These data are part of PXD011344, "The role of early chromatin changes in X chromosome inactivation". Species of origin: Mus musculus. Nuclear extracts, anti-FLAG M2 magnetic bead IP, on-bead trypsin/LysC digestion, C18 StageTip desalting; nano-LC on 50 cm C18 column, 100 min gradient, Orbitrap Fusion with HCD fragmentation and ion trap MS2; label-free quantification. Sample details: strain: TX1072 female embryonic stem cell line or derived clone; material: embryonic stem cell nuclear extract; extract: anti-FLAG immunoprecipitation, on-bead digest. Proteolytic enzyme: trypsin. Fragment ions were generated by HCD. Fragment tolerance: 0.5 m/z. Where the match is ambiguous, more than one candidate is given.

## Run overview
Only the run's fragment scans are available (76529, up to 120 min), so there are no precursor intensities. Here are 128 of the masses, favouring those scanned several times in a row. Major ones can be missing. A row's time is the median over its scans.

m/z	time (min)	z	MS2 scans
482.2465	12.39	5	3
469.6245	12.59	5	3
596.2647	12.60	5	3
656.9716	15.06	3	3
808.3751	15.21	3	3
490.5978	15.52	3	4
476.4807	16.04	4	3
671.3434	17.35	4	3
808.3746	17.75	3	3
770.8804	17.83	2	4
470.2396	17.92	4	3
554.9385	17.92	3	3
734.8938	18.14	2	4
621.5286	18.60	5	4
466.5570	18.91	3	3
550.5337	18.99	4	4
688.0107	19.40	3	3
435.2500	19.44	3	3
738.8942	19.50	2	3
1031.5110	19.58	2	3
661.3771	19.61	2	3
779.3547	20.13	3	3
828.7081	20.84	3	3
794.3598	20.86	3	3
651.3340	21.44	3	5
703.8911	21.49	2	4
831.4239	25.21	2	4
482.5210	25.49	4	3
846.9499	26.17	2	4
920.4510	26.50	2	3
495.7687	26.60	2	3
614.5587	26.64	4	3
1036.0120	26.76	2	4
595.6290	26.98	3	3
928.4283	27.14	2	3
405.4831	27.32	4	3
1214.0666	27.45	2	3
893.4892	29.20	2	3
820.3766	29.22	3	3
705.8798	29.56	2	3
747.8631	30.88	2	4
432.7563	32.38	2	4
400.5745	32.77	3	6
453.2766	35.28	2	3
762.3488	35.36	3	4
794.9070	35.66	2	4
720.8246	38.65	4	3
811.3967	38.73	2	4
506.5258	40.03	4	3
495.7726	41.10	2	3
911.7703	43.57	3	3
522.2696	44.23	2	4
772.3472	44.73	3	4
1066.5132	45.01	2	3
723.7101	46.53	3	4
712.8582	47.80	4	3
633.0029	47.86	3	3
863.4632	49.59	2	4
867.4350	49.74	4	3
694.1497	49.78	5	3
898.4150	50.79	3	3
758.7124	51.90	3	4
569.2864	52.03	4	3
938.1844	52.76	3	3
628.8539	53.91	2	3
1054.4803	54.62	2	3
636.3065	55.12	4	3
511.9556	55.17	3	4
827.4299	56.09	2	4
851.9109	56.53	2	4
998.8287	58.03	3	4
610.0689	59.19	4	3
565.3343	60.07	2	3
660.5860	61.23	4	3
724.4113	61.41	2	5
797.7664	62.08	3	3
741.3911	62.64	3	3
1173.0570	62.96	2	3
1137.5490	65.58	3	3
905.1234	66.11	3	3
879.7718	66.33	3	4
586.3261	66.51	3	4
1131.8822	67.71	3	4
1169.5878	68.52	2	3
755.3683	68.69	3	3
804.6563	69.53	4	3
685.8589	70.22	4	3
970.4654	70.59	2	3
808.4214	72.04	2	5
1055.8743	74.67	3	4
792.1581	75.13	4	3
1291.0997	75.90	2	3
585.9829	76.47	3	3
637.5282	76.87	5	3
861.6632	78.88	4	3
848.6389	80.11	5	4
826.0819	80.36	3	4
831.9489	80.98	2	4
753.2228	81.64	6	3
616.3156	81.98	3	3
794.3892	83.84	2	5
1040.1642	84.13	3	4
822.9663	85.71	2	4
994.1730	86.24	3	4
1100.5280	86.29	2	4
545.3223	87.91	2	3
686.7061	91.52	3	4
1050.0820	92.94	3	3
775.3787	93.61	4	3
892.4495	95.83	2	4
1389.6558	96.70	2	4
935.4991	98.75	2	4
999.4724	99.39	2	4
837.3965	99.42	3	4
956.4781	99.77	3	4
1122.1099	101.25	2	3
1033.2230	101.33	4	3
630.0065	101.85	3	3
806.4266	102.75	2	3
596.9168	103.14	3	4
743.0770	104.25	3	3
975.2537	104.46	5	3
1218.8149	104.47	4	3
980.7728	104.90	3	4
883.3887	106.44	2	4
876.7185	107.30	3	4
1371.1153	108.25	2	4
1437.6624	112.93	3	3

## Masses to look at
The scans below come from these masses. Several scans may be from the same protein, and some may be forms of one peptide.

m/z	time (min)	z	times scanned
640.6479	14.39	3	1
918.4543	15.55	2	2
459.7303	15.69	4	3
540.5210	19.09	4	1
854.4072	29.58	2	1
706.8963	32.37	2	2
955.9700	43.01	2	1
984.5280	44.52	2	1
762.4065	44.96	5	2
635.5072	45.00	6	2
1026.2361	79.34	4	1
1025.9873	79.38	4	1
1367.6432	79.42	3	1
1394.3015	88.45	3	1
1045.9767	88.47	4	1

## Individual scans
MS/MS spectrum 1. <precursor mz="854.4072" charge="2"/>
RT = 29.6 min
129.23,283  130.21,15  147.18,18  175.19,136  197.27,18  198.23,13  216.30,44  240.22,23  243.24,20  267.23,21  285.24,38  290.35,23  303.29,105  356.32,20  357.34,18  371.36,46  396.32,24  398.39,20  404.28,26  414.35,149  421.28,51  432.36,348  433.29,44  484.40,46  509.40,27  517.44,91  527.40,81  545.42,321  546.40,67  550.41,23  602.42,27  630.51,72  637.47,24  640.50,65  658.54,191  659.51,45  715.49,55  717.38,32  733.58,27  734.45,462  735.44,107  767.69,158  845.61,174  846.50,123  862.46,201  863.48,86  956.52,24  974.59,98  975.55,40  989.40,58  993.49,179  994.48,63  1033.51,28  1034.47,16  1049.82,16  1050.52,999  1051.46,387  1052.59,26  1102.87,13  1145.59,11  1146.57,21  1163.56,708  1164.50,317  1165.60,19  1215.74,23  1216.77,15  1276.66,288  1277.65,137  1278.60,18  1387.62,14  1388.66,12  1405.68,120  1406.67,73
Suggested sequence: SSKEILGMQPSEMDR
Confidence: confident
Close rivals: nothing close
From: Sickle tail protein (Skt, A2AQ25)
Assigned peaks:
m/z 147.18: a2
m/z 175.19: b2 or y1
m/z 285.24: b3-H2O
m/z 290.35: y2
m/z 303.29: b3
m/z 414.35: b4-H2O
m/z 421.28: y3
m/z 432.36: b4
m/z 433.29: b4 isotope
m/z 517.44: a5
m/z 527.40: b5-H2O
m/z 545.42: b5
m/z 546.40: b5 isotope
m/z 550.41: y4
m/z 630.51: a6
m/z 637.47: y5
m/z 640.50: b6-H2O
m/z 658.54: b6
m/z 659.51: b6 isotope
m/z 715.49: b7
m/z 717.38: y6-NH3
m/z 734.45: y6
m/z 735.44: y6 isotope
m/z 767.69: y13 2+ or b14 2+
m/z 845.61: parent-H2O 2+
m/z 862.46: y7
m/z 863.48: y7 isotope
m/z 956.52: b9-H2O
m/z 974.59: b9
m/z 993.49: y8
m/z 994.48: y8 isotope
m/z 1033.51: y9-NH3
m/z 1034.47: y9-NH3 isotope
m/z 1050.52: y9
m/z 1051.46: y9 isotope
m/z 1145.59: y10-H2O
m/z 1146.57: y10-NH3
m/z 1163.56: y10
m/z 1164.50: y10 isotope
m/z 1276.66: y11
m/z 1277.65: y11 isotope
m/z 1405.68: y12
m/z 1406.67: y12 isotope

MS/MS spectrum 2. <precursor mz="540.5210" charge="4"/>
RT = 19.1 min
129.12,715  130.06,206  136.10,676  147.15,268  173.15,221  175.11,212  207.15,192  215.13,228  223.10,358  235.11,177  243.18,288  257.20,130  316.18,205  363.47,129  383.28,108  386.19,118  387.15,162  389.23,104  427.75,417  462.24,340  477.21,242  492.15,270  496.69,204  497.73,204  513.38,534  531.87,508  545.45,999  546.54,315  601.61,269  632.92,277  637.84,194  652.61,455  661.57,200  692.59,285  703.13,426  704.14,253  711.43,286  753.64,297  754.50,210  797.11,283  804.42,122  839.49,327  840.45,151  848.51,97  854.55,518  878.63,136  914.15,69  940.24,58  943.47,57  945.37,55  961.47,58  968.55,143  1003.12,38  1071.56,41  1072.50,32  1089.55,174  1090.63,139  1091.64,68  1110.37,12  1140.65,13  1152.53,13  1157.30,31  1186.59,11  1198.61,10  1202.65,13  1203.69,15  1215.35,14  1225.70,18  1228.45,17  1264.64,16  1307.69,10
Suggested sequence: QGFAYSTTTIPKDRETSEK
Confidence: confident
Close rivals: nothing close
From: a variant or close relative of Sickle tail protein (Skt, A2AQ25)
Assigned peaks:
m/z 129.12: y1-H2O
m/z 136.10: Y immonium
m/z 147.15: y1
m/z 316.18: b3-NH3
m/z 386.19: b4-H2O
m/z 387.15: b4-NH3
m/z 496.69: y8 2+ or y13-H2O 3+
m/z 531.87: y14 3+
m/z 545.45: y9 2+
m/z 652.61: y11 2+
m/z 703.13: y12 2+
m/z 753.64: y13 2+
m/z 797.11: y14 2+
m/z 839.49: b15-H2O 2+ or b8-NH3
m/z 848.51: b15 2+
m/z 878.63: y15 2+
m/z 914.15: y16 2+
m/z 1071.56: y9-H2O
m/z 1089.55: y9
m/z 1090.63: y9 isotope
m/z 1202.65: y10

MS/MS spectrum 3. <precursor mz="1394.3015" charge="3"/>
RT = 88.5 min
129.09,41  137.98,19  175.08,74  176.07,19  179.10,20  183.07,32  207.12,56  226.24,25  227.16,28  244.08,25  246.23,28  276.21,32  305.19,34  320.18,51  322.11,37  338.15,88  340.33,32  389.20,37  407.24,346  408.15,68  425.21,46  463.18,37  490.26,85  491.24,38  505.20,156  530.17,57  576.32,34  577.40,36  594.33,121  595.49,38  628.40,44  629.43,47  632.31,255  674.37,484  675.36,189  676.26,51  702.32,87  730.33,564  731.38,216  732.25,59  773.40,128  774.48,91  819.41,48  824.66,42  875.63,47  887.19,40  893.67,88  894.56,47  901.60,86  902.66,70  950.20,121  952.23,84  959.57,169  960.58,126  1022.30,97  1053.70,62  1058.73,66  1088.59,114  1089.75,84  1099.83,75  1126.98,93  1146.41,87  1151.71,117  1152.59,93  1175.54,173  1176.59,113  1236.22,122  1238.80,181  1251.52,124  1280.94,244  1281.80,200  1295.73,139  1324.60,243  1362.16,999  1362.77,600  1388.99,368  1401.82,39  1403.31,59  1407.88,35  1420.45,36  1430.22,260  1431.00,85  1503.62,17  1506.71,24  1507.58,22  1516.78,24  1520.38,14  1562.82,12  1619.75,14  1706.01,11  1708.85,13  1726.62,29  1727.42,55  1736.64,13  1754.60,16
Suggested sequence: LSHS(+79.97)PQPPNLGDPVEHLSETSGDSLEAMSEGEVPSPFAR
Confidence: probable
Close rivals: LS(+79.97)HSPQPPNLGDPVEHLSETSGDSLEAMSEGEVPSPFAR, unlikely
Positional isomers that this scan does not fully resolve.
From: Sickle tail protein (Skt, A2AQ25)
Assigned peaks, assuming the first:
m/z 175.08: y1
m/z 183.07: b2-H2O
m/z 246.23: y2
m/z 320.18: b3-H2O
m/z 338.15: b3
m/z 407.24: b4-H3PO4
m/z 408.15: b4-H3PO4 isotope
m/z 490.26: y4
m/z 491.24: y4 isotope
m/z 505.20: b4
m/z 576.32: b10 2+
m/z 577.40: y5
m/z 632.31: b6-H3PO4
m/z 674.37: y6
m/z 675.36: y6 isotope
m/z 730.33: b6
m/z 731.38: b6 isotope
m/z 773.40: y7
m/z 893.67: b16 2+
m/z 950.20: b17 2+
m/z 959.57: y9
m/z 960.58: y9 isotope
m/z 1053.70: b10-H3PO4
m/z 1088.59: y10
m/z 1089.75: y10 isotope
m/z 1175.54: y11
m/z 1176.59: y11 isotope
m/z 1506.71: y14
m/z 1507.58: y14 isotope
m/z 1562.82: b30-H3PO4 2+
m/z 1619.75: y15
m/z 1726.62: y33 2+

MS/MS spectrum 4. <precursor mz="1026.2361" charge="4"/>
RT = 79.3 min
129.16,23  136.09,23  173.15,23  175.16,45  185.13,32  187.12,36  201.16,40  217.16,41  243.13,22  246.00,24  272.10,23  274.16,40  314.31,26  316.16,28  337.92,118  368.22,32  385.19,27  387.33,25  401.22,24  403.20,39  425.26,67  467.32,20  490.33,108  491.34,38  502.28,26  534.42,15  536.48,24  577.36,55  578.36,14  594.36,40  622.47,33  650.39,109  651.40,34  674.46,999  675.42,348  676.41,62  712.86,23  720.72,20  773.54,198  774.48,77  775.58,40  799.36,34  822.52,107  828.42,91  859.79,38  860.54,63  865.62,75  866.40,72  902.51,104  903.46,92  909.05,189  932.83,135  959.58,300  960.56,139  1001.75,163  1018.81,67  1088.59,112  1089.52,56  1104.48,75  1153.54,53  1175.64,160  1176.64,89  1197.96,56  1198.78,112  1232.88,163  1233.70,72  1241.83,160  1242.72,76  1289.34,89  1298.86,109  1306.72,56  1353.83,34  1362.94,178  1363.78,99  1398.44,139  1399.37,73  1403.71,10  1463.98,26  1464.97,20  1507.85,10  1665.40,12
Suggested sequence: LSHSPQPPNLGDPVEHLSETSGDSLEAMSEGEVPSPFAR selected as M+1
Confidence: likely
Close rivals: nothing close
From: Sickle tail protein (Skt, A2AQ25), if the peptide is right
Assigned peaks:
m/z 173.15: a2
m/z 175.16: y1
m/z 201.16: b2
m/z 337.92: y6 2+
m/z 387.33: y7 2+
m/z 425.26: b4
m/z 490.33: y4
m/z 491.34: y4 isotope
m/z 536.48: b10 2+
m/z 577.36: y5
m/z 578.36: y5 isotope
m/z 650.39: b6
m/z 651.40: b6 isotope
m/z 674.46: y6
m/z 675.42: y6 isotope
m/z 773.54: y7
m/z 774.48: y7 isotope
m/z 828.42: b24 3+
m/z 902.51: y8
m/z 909.05: b26 3+
m/z 932.83: b27 3+
m/z 959.58: y9
m/z 960.56: y9 isotope
m/z 1088.59: y10
m/z 1175.64: y11
m/z 1176.64: y11 isotope
m/z 1198.78: y23 2+
m/z 1232.88: b24-H2O 2+
m/z 1241.83: b24 2+
m/z 1289.34: b25-H2O 2+
m/z 1306.72: y12
m/z 1353.83: b26-H2O 2+
m/z 1362.94: b26 2+
m/z 1398.44: b27 2+
m/z 1463.98: b28 2+

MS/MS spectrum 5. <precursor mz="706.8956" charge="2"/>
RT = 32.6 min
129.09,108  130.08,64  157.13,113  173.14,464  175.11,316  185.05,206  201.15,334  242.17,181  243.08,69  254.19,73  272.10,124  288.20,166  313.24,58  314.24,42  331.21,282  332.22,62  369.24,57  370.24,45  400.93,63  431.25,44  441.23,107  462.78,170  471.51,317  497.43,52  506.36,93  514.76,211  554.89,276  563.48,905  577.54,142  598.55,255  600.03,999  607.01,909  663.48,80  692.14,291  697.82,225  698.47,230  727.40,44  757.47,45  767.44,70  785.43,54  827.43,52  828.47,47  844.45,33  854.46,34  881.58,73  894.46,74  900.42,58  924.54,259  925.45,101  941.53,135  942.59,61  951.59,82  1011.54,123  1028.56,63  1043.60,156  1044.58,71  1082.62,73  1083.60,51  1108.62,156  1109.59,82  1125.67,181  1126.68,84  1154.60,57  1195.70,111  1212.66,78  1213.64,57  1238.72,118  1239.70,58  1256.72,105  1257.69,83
Suggested sequence: SISPSPSAILERR
Confidence: confident
Close rivals: nothing close
From: Sickle tail protein (Skt, A2AQ25)
Assigned peaks:
m/z 157.13: y1-H2O
m/z 173.14: a2
m/z 175.11: y1
m/z 201.15: b2
m/z 288.20: b3
m/z 313.24: y2-H2O
m/z 331.21: y2
m/z 471.51: y8 2+
m/z 514.76: y9 2+
m/z 563.48: y10 2+
m/z 607.01: y11 2+
m/z 663.48: y12 2+
m/z 697.82: parent-H2O 2+
m/z 727.40: b8
m/z 757.47: y6
m/z 827.43: y7-NH3
m/z 844.45: y7
m/z 924.54: y8-NH3
m/z 925.45: y8-NH3 isotope
m/z 941.53: y8
m/z 942.59: y8 isotope
m/z 1011.54: y9-NH3
m/z 1028.56: y9
m/z 1082.62: b11
m/z 1083.60: b11 isotope
m/z 1108.62: y10-NH3
m/z 1109.59: y10-NH3 isotope
m/z 1125.67: y10
m/z 1126.68: y10 isotope
m/z 1195.70: y11-NH3
m/z 1212.66: y11
m/z 1213.64: y11 isotope
m/z 1238.72: b12
m/z 1239.70: b12 isotope

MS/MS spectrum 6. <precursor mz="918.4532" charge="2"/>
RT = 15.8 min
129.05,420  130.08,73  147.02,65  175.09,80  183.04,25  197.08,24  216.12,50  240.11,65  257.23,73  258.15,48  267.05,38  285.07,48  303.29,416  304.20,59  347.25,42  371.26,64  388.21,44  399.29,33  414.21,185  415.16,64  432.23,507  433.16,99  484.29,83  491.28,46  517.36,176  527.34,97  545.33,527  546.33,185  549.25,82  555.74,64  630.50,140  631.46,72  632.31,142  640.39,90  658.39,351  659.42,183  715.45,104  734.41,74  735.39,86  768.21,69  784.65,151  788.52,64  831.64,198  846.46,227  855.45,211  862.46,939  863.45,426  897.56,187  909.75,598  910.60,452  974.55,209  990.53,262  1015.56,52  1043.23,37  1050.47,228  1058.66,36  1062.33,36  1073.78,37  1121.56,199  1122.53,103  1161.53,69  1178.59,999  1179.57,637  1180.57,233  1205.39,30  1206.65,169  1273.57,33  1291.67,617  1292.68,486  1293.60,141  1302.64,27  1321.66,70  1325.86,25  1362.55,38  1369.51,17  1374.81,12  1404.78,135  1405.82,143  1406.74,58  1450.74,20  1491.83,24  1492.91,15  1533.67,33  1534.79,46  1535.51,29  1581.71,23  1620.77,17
Compared with scan 1, this peptide measures about 128.09 Da heavier. Recurring here: scan 1's b4, b5, b6, b7 and b9. Shifted by that mass: scan 1's y3 to 549.25 (y4 here), y6 to 862.46 (y7 here), y7 to 990.53 (y8 here), y8 to 1121.56 (y9 here), y9 to 1178.59 (y10 here).
Suggested sequence: SSKEILGMQPSEMDRK
Confidence: confident
Close rivals: nothing close
From: Sickle tail protein (Skt, A2AQ25)
Assigned peaks:
m/z 129.05: y1-H2O
m/z 175.09: b2
m/z 303.29: y2
m/z 414.21: b4-H2O
m/z 432.23: b4
m/z 433.16: b4 isotope
m/z 517.36: a5
m/z 527.34: b5-H2O
m/z 545.33: b5
m/z 546.33: b5 isotope
m/z 549.25: y4
m/z 630.50: a6
m/z 640.39: b6-H2O
m/z 658.39: b6
m/z 659.42: b6 isotope
m/z 715.45: b7
m/z 831.64: y14 2+
m/z 846.46: b8
m/z 862.46: y7
m/z 863.45: y7 isotope
m/z 909.75: parent-H2O 2+
m/z 974.55: b9
m/z 990.53: y8
m/z 1121.56: y9
m/z 1122.53: y9 isotope
m/z 1161.53: y10-NH3
m/z 1178.59: y10
m/z 1179.57: y10 isotope
m/z 1273.57: y11-H2O
m/z 1291.67: y11
m/z 1292.68: y11 isotope
m/z 1404.78: y12
m/z 1405.82: y12 isotope

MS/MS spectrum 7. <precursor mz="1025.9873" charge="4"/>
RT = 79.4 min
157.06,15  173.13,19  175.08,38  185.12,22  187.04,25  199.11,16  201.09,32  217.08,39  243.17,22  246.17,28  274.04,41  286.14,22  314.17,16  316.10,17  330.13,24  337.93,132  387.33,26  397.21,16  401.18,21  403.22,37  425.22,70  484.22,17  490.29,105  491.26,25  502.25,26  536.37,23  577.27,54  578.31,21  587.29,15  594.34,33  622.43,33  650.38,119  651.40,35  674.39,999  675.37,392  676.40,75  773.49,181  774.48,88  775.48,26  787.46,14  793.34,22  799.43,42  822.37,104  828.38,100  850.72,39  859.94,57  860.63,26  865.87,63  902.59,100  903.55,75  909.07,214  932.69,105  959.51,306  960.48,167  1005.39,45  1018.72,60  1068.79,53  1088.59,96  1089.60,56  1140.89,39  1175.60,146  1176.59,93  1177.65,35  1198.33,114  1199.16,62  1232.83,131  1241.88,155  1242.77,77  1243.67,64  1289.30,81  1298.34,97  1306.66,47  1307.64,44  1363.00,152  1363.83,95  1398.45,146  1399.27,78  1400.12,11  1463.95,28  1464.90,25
Against scan 3, the neutral mass is about 79.96 Da lighter. The peaks in common include scan 3's y2, y4, y5, y6, y7, y9, y10 and y11. Shifted by that mass, divided by the ion's charge: scan 3's b4 to 425.22, b6 to 650.38, b10 2+ to 536.37.
Suggested sequence: LSHSPQPPNLGDPVEHLSETSGDSLEAMSEGEVPSPFAR
Confidence: confident
Close rivals: nothing close
From: Sickle tail protein (Skt, A2AQ25)
Assigned peaks:
m/z 173.13: a2
m/z 175.08: y1
m/z 201.09: b2
m/z 246.17: y2
m/z 337.93: y6 2+
m/z 387.33: y7 2+
m/z 425.22: b4
m/z 490.29: y4
m/z 491.26: y4 isotope
m/z 536.37: b10 2+
m/z 577.27: y5
m/z 578.31: y5 isotope
m/z 650.38: b6
m/z 651.40: b6 isotope
m/z 674.39: y6
m/z 675.37: y6 isotope
m/z 773.49: y7
m/z 774.48: y7 isotope
m/z 828.38: b24 3+
m/z 902.59: y8
m/z 909.07: b26 3+
m/z 932.69: b27 3+
m/z 959.51: y9
m/z 960.48: y9 isotope
m/z 1068.79: b20 2+
m/z 1088.59: y10
m/z 1175.60: y11
m/z 1176.59: y11 isotope
m/z 1198.33: b23 2+
m/z 1232.83: b24-H2O 2+
m/z 1241.88: b24 2+
m/z 1243.67: b12
m/z 1289.30: b25-H2O 2+
m/z 1298.34: b25 2+
m/z 1306.66: y12
m/z 1307.64: y12 isotope
m/z 1363.00: b26 2+
m/z 1398.45: b27 2+
m/z 1463.95: b28 2+

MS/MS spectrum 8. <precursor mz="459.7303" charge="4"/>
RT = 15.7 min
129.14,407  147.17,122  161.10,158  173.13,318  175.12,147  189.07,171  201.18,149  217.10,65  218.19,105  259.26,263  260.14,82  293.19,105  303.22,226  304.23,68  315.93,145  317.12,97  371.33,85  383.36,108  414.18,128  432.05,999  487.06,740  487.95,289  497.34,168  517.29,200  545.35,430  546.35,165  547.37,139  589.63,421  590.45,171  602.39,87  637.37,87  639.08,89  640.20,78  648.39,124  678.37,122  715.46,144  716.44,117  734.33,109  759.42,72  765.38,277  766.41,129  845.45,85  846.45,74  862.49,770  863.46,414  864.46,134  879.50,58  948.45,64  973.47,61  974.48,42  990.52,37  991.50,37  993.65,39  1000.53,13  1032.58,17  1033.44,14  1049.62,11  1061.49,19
Same neutral mass as scan 6, at another charge and at about the same time. Recurring here: scan 6's b2, b5, b7, y7 and y8.
Suggested sequence: SSKEILGMQPSEMDRK
Confidence: confident
Close rivals: nothing close
From: Sickle tail protein (Skt, A2AQ25)
Assigned peaks:
m/z 129.14: y1-H2O
m/z 147.17: y1
m/z 175.12: b2
m/z 303.22: y2 or b3
m/z 383.36: y6 2+
m/z 414.18: b4-H2O
m/z 545.35: b5
m/z 546.35: b5 isotope
m/z 589.63: y10 2+
m/z 637.37: y11-H2O 2+
m/z 678.37: y5
m/z 715.46: b7
m/z 765.38: y6
m/z 766.41: y6 isotope
m/z 845.45: b15 2+ or y7-NH3
m/z 862.49: y7
m/z 863.46: y7 isotope
m/z 973.47: y8-NH3
m/z 990.52: y8

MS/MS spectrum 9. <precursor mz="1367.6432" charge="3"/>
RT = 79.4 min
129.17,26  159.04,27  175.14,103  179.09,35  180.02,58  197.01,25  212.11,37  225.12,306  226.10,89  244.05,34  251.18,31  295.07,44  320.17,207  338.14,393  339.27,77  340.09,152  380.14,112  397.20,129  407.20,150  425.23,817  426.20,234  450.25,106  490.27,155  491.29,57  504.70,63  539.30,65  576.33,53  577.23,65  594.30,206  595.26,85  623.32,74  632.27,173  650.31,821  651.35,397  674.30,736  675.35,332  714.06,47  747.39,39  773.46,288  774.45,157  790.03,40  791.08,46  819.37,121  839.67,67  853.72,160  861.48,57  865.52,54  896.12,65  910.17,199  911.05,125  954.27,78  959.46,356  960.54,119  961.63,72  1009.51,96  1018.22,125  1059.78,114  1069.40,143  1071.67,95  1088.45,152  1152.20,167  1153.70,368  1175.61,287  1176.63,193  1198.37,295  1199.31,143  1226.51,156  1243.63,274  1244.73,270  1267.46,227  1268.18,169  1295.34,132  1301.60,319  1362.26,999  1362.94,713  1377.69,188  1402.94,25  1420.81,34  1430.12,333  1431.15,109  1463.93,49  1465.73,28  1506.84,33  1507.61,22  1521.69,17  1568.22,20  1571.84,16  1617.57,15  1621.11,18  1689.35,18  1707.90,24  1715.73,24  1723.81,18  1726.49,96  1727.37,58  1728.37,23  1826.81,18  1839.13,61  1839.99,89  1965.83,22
The same neutral mass as scan 7, in a different charge state and at about the same time. Shared peaks include that scan's y1, y4, y5, y6, y7, y9, y10 and y11.
Suggested sequence: LSHSPQPPNLGDPVEHLSETSGDSLEAMSEGEVPSPFAR
Confidence: confident
Close rivals: nothing close
From: Sickle tail protein (Skt, A2AQ25)
Assigned peaks:
m/z 175.14: y1
m/z 320.17: b3-H2O
m/z 338.14: b3
m/z 397.20: a4
m/z 407.20: b4-H2O
m/z 425.23: b4
m/z 426.20: b4 isotope
m/z 490.27: y4
m/z 491.29: y4 isotope
m/z 577.23: y5
m/z 632.27: b6-H2O
m/z 650.31: b6
m/z 651.35: b6 isotope
m/z 674.30: y6
m/z 675.35: y6 isotope
m/z 747.39: b7
m/z 773.46: y7
m/z 774.45: y7 isotope
m/z 853.72: b16 2+ or y16 2+
m/z 910.17: b17 2+
m/z 959.46: y9
m/z 960.54: y9 isotope
m/z 1018.22: b19 2+
m/z 1059.78: b20-H2O 2+
m/z 1071.67: b10
m/z 1088.45: y10
m/z 1175.61: y11
m/z 1176.63: y11 isotope
m/z 1198.37: b23 2+ or y23 2+
m/z 1226.51: y35 3+ or b12-NH3
m/z 1243.63: b12
m/z 1244.73: b12 isotope
m/z 1267.46: y24 2+
m/z 1362.94: b26 2+
m/z 1377.69: y13
m/z 1420.81: y27-H2O 2+
m/z 1430.12: y27 2+
m/z 1463.93: b28 2+
m/z 1726.49: y33 2+
m/z 1839.13: y35 2+
m/z 1965.83: y19

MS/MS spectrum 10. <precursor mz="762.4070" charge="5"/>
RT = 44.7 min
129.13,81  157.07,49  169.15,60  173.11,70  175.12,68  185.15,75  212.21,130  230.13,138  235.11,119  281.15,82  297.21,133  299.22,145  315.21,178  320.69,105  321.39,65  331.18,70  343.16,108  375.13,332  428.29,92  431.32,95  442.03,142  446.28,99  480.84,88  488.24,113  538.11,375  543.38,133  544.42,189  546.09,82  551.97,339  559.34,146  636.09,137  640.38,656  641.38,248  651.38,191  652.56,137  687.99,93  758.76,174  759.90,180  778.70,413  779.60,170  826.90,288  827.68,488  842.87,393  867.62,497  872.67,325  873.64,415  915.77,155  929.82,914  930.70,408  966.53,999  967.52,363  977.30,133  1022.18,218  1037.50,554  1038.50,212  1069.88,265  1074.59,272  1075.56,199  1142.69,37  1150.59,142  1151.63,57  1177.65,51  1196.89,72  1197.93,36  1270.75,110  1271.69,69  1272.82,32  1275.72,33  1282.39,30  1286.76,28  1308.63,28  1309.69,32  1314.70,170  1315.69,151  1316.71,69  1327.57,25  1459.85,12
Suggested sequence: GDGLVAPRPGSVAHPPHVIPNSPPSTPVPHSLPPSPSR
Confidence: confident
Close rivals: nothing close
From: Sickle tail protein (Skt, A2AQ25)
Assigned peaks:
m/z 157.07: y1-H2O
m/z 173.11: b2
m/z 175.12: y1
m/z 212.21: b3-H2O
m/z 230.13: b3
m/z 315.21: a4
m/z 320.69: y6 2+
m/z 343.16: b4
m/z 428.29: y4-H2O
m/z 442.03: b5
m/z 446.28: y4
m/z 538.11: y10 2+
m/z 543.38: y5
m/z 636.09: y12 2+
m/z 640.38: y6
m/z 641.38: y6 isotope
m/z 651.38: y19 3+
m/z 758.76: parent-H2O 5+
m/z 778.70: y15 2+
m/z 826.90: y16 2+
m/z 929.82: b19 2+
m/z 1074.59: y10
m/z 1075.56: y10 isotope
m/z 1177.65: b13
m/z 1270.75: y12
m/z 1271.69: y12 isotope
m/z 1286.76: a14
m/z 1314.70: b14
m/z 1315.69: b14 isotope

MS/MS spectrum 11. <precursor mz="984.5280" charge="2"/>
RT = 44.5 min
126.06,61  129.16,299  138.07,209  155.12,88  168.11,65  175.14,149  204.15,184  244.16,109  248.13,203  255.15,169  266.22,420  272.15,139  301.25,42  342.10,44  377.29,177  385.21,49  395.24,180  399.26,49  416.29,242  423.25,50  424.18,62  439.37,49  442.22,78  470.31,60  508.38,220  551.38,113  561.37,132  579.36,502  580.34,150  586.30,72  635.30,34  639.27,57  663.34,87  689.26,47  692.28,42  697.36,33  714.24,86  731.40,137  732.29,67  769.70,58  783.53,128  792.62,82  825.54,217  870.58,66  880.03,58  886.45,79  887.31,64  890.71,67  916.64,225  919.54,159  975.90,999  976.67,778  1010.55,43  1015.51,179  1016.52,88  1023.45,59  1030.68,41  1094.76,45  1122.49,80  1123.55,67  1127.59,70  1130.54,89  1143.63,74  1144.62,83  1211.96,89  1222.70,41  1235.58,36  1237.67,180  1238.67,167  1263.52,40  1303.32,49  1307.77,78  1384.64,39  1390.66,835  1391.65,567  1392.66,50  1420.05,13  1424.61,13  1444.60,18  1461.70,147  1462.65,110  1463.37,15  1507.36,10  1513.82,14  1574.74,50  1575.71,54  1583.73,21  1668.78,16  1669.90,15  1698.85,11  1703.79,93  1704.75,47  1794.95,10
Suggested sequence: IPYGGSRPMAIPGNATIPR
Confidence: probable
Close rivals: nothing close
From: Sickle tail protein (Skt, A2AQ25)
Assigned peaks:
m/z 175.14: y1
m/z 255.15: y2-NH3
m/z 272.15: y2
m/z 385.21: y3
m/z 470.31: b5-H2O
m/z 714.24: b7-NH3
m/z 731.40: b7
m/z 732.29: b7 isotope
m/z 769.70: y15 2+
m/z 792.62: b16 2+
m/z 825.54: y8
m/z 870.58: y17-H2O 2+
m/z 975.90: parent-H2O 2+
m/z 1030.68: b10
m/z 1122.49: y11-H2O
m/z 1143.63: b11
m/z 1222.70: b12-H2O
m/z 1237.67: y12
m/z 1238.67: y12 isotope
m/z 1583.73: b16

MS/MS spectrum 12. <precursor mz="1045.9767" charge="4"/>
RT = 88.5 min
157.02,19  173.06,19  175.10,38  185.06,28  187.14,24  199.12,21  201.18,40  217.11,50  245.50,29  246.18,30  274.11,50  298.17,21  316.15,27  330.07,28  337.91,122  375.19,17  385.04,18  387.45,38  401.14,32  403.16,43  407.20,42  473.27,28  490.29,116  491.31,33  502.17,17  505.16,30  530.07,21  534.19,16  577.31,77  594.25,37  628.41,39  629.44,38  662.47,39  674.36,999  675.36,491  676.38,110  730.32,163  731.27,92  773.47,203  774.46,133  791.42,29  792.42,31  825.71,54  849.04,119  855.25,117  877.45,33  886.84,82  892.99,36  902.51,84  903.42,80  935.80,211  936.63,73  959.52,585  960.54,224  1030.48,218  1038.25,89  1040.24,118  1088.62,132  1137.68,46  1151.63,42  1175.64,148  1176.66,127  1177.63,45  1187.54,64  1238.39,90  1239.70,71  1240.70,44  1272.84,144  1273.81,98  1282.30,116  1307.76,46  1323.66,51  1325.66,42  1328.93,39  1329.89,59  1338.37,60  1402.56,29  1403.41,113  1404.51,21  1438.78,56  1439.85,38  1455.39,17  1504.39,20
The same neutral mass as scan 3, in a different charge state and at about the same time. Shared peaks include that scan's y2, y4, y5, y6, y7, y9, y10 and y11.
Suggested sequence: LSHS(+79.97)PQPPNLGDPVEHLSETSGDSLEAMSEGEVPSPFAR
Confidence: likely
Close rivals: LS(+79.97)HSPQPPNLGDPVEHLSETSGDSLEAMSEGEVPSPFAR, unlikely
Positional isomers that this scan does not fully resolve.
From: Sickle tail protein (Skt, A2AQ25)
Assigned peaks, assuming the first:
m/z 175.10: y1
m/z 201.18: b2
m/z 246.18: y2
m/z 337.91: y6 2+
m/z 375.19: y3-H2O
m/z 407.20: b4-H3PO4
m/z 473.27: y4-NH3
m/z 490.29: y4
m/z 491.31: y4 isotope
m/z 505.16: b4
m/z 577.31: y5
m/z 674.36: y6
m/z 675.36: y6 isotope
m/z 730.32: b6
m/z 731.27: b6 isotope
m/z 773.47: y7
m/z 902.51: y8
m/z 935.80: b26 3+
m/z 959.52: y9
m/z 960.54: y9 isotope
m/z 1088.62: y10
m/z 1151.63: b10
m/z 1175.64: y11
m/z 1176.66: y11 isotope
m/z 1238.39: b23 2+
m/z 1272.84: b24-H2O 2+
m/z 1323.66: b12
m/z 1338.37: b25 2+

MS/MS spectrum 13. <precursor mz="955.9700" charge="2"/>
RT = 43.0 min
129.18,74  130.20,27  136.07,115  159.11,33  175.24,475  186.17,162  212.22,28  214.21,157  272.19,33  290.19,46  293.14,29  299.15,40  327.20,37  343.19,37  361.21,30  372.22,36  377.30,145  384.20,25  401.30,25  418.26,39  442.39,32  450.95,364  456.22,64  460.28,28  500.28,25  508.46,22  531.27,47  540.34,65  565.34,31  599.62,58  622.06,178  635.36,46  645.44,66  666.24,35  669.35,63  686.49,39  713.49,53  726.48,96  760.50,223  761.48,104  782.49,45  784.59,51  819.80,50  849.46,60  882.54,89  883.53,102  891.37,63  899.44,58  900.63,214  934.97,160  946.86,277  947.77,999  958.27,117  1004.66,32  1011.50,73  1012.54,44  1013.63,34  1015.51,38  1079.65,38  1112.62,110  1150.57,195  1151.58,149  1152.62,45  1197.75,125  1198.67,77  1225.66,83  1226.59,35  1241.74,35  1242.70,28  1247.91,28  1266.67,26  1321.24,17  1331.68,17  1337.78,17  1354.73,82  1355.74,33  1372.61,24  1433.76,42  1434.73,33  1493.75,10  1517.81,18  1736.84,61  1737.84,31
Suggested sequence: NVYYELNDVRNIQDR
Confidence: confident
Close rivals: nothing close
From: Sickle tail protein (Skt, A2AQ25)
Assigned peaks:
m/z 136.07: Y immonium
m/z 175.24: y1
m/z 186.17: a2
m/z 214.21: b2
m/z 272.19: y2-H2O
m/z 290.19: y2
m/z 377.30: b3
m/z 401.30: y3-NH3
m/z 418.26: y3
m/z 450.95: y7 2+
m/z 508.46: y8 2+
m/z 531.27: y4
m/z 540.34: b4
m/z 565.34: y9 2+
m/z 622.06: y10 2+
m/z 645.44: y5
m/z 669.35: b5
m/z 686.49: y11 2+
m/z 782.49: b6
m/z 784.59: y6-NH3
m/z 849.46: y13 2+
m/z 882.54: y7-H2O
m/z 883.53: y7-NH3
m/z 900.63: y7
m/z 946.86: parent-H2O 2+
m/z 1011.50: b8
m/z 1012.54: b8 isotope
m/z 1015.51: y8
m/z 1112.62: y9-NH3
m/z 1225.66: y10-NH3
m/z 1226.59: y10-NH3 isotope
m/z 1266.67: b10
m/z 1354.73: y11-NH3
m/z 1355.74: y11-NH3 isotope
m/z 1493.75: b12
m/z 1517.81: y12-NH3
m/z 1736.84: b14
m/z 1737.84: b14 isotope

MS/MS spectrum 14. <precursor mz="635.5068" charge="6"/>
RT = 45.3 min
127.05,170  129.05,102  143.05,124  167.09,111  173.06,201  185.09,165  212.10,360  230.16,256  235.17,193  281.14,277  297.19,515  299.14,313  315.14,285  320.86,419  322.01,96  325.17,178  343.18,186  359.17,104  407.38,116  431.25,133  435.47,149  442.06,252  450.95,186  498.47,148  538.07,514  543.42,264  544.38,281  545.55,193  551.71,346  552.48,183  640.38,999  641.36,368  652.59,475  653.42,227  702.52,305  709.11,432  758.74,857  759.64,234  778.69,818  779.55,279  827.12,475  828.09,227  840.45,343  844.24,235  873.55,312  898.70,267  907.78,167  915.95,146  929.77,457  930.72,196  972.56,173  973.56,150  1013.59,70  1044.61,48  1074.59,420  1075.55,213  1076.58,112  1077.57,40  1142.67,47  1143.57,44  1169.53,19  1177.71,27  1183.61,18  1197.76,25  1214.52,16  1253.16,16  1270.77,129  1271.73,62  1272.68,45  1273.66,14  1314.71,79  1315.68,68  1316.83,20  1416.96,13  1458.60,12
Same neutral mass as scan 10, at another charge. The peaks in common include that scan's y5, y6, y6 2+, y10, y10 2+, y12, y15 2+ and y16 2+.
Suggested sequence: GDGLVAPRPGSVAHPPHVIPNSPPSTPVPHSLPPSPSR
Confidence: probable
Close rivals: nothing close
From: Sickle tail protein (Skt, A2AQ25)
Assigned peaks:
m/z 173.06: b2
m/z 212.10: b3-H2O
m/z 230.16: b3
m/z 320.86: y6 2+
m/z 325.17: b4-H2O
m/z 343.18: b4
m/z 359.17: y3
m/z 538.07: y10 2+
m/z 543.42: y5
m/z 640.38: y6
m/z 641.36: y6 isotope
m/z 652.59: b20 3+
m/z 778.69: y15 2+
m/z 827.12: y16 2+
m/z 840.45: y8
m/z 929.77: b19 2+
m/z 1074.59: y10
m/z 1075.55: y10 isotope
m/z 1177.71: b13
m/z 1270.77: y12
m/z 1271.73: y12 isotope
m/z 1314.71: b14
m/z 1315.68: b14 isotope

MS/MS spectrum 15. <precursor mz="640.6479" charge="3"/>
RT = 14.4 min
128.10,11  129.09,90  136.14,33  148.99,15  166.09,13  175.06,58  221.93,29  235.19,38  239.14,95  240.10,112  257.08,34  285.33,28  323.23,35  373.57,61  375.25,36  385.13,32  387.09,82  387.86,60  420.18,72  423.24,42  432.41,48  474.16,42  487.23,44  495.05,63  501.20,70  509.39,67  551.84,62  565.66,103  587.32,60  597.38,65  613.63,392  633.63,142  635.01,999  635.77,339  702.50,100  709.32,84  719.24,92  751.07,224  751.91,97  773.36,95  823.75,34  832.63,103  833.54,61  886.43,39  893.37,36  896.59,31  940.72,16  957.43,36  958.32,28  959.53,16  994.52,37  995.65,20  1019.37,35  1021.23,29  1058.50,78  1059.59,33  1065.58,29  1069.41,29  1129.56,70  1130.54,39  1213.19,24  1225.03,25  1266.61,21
Suggested sequence: QKYPHHATAIM(+15.99)GHQER
Confidence: confident
Close rivals: nothing close
From: Sickle tail protein (Skt, A2AQ25)
Assigned peaks:
m/z 129.09: b2 2+
m/z 136.14: Y immonium
m/z 175.06: y1
m/z 239.14: b2-H2O
m/z 240.10: b2-NH3
m/z 257.08: b2
m/z 285.33: y4 2+
m/z 420.18: b3
m/z 565.66: y10 2+ or b10-H2O 2+
m/z 633.63: y11 2+
m/z 635.01: parent-H2O 3+
m/z 702.50: y12 2+
m/z 751.07: y13 2+
m/z 773.36: y6
m/z 832.63: y14 2+
m/z 886.43: y7
m/z 896.59: y15 2+
m/z 957.43: y8
m/z 958.32: y8 isotope
m/z 1058.50: y9
m/z 1059.59: y9 isotope
m/z 1266.61: y11

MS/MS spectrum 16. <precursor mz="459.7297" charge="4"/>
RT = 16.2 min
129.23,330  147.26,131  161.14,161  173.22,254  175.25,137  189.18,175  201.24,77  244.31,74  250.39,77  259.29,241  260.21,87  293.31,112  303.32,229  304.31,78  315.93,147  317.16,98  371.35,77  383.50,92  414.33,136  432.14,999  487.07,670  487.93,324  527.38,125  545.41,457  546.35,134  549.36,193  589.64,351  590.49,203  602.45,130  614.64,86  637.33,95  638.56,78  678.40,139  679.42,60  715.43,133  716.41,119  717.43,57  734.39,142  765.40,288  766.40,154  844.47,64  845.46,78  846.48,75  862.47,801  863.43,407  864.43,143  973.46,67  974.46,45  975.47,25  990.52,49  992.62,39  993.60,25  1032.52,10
The same neutral mass as scan 6, in a different charge state and at about the same time. Shared peaks include scan 6's b2, b5, b7, y2, y4, y7 and y8.
Suggested sequence: SSKEILGMQPSEMDRK
Confidence: confident
Close rivals: nothing close
From: Sickle tail protein (Skt, A2AQ25)
Assigned peaks:
m/z 129.23: y1-H2O
m/z 147.26: y1
m/z 175.25: b2
m/z 303.32: y2
m/z 383.50: y6 2+
m/z 414.33: b4-H2O
m/z 432.14: b4 or y7 2+
m/z 527.38: b5-H2O or b10-H2O 2+
m/z 545.41: b5
m/z 546.35: b5 isotope
m/z 549.36: y4
m/z 589.64: y10 2+
m/z 637.33: y11-H2O 2+
m/z 678.40: y5
m/z 679.42: y5 isotope
m/z 715.43: b7
m/z 765.40: y6
m/z 766.40: y6 isotope
m/z 844.47: y7-H2O
m/z 862.47: y7
m/z 863.43: y7 isotope
m/z 973.46: y8-NH3
m/z 990.52: y8

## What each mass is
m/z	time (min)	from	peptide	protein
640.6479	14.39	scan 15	QKYPHHATAIM(+15.99)GHQER	Skt
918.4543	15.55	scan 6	SSKEILGMQPSEMDRK	Skt
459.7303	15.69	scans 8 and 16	SSKEILGMQPSEMDRK	Skt
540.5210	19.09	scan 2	QGFAYSTTTIPKDRETSEK	a variant or close relative of Skt
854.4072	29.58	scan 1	SSKEILGMQPSEMDR	Skt
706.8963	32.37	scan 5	SISPSPSAILERR	Skt
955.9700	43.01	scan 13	NVYYELNDVRNIQDR	Skt
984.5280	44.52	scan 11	IPYGGSRPMAIPGNATIPR	Skt
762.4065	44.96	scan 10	GDGLVAPRPGSVAHPPHVIPNSPPSTPVPHSLPPSPSR	Skt
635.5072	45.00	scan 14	GDGLVAPRPGSVAHPPHVIPNSPPSTPVPHSLPPSPSR	Skt
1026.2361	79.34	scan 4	LSHSPQPPNLGDPVEHLSETSGDSLEAMSEGEVPSPFAR selected as M+1 (uncertain)	Skt, if the peptide is right
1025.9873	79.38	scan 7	LSHSPQPPNLGDPVEHLSETSGDSLEAMSEGEVPSPFAR	Skt
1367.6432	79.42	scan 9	LSHSPQPPNLGDPVEHLSETSGDSLEAMSEGEVPSPFAR	Skt
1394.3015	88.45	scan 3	LSHS(+79.97)PQPPNLGDPVEHLSETSGDSLEAMSEGEVPSPFAR (site uncertain)	Skt
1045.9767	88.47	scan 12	LSHS(+79.97)PQPPNLGDPVEHLSETSGDSLEAMSEGEVPSPFAR (site uncertain)	Skt

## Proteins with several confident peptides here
- Scans 1, 2, 3, 5, 6, 7, 8, 9, 10, 11, 12, 13, 14, 15 and 16: 9 peptides of Sickle tail protein (Skt, A2AQ25) or of its close relatives. Scan 4 may belong here too.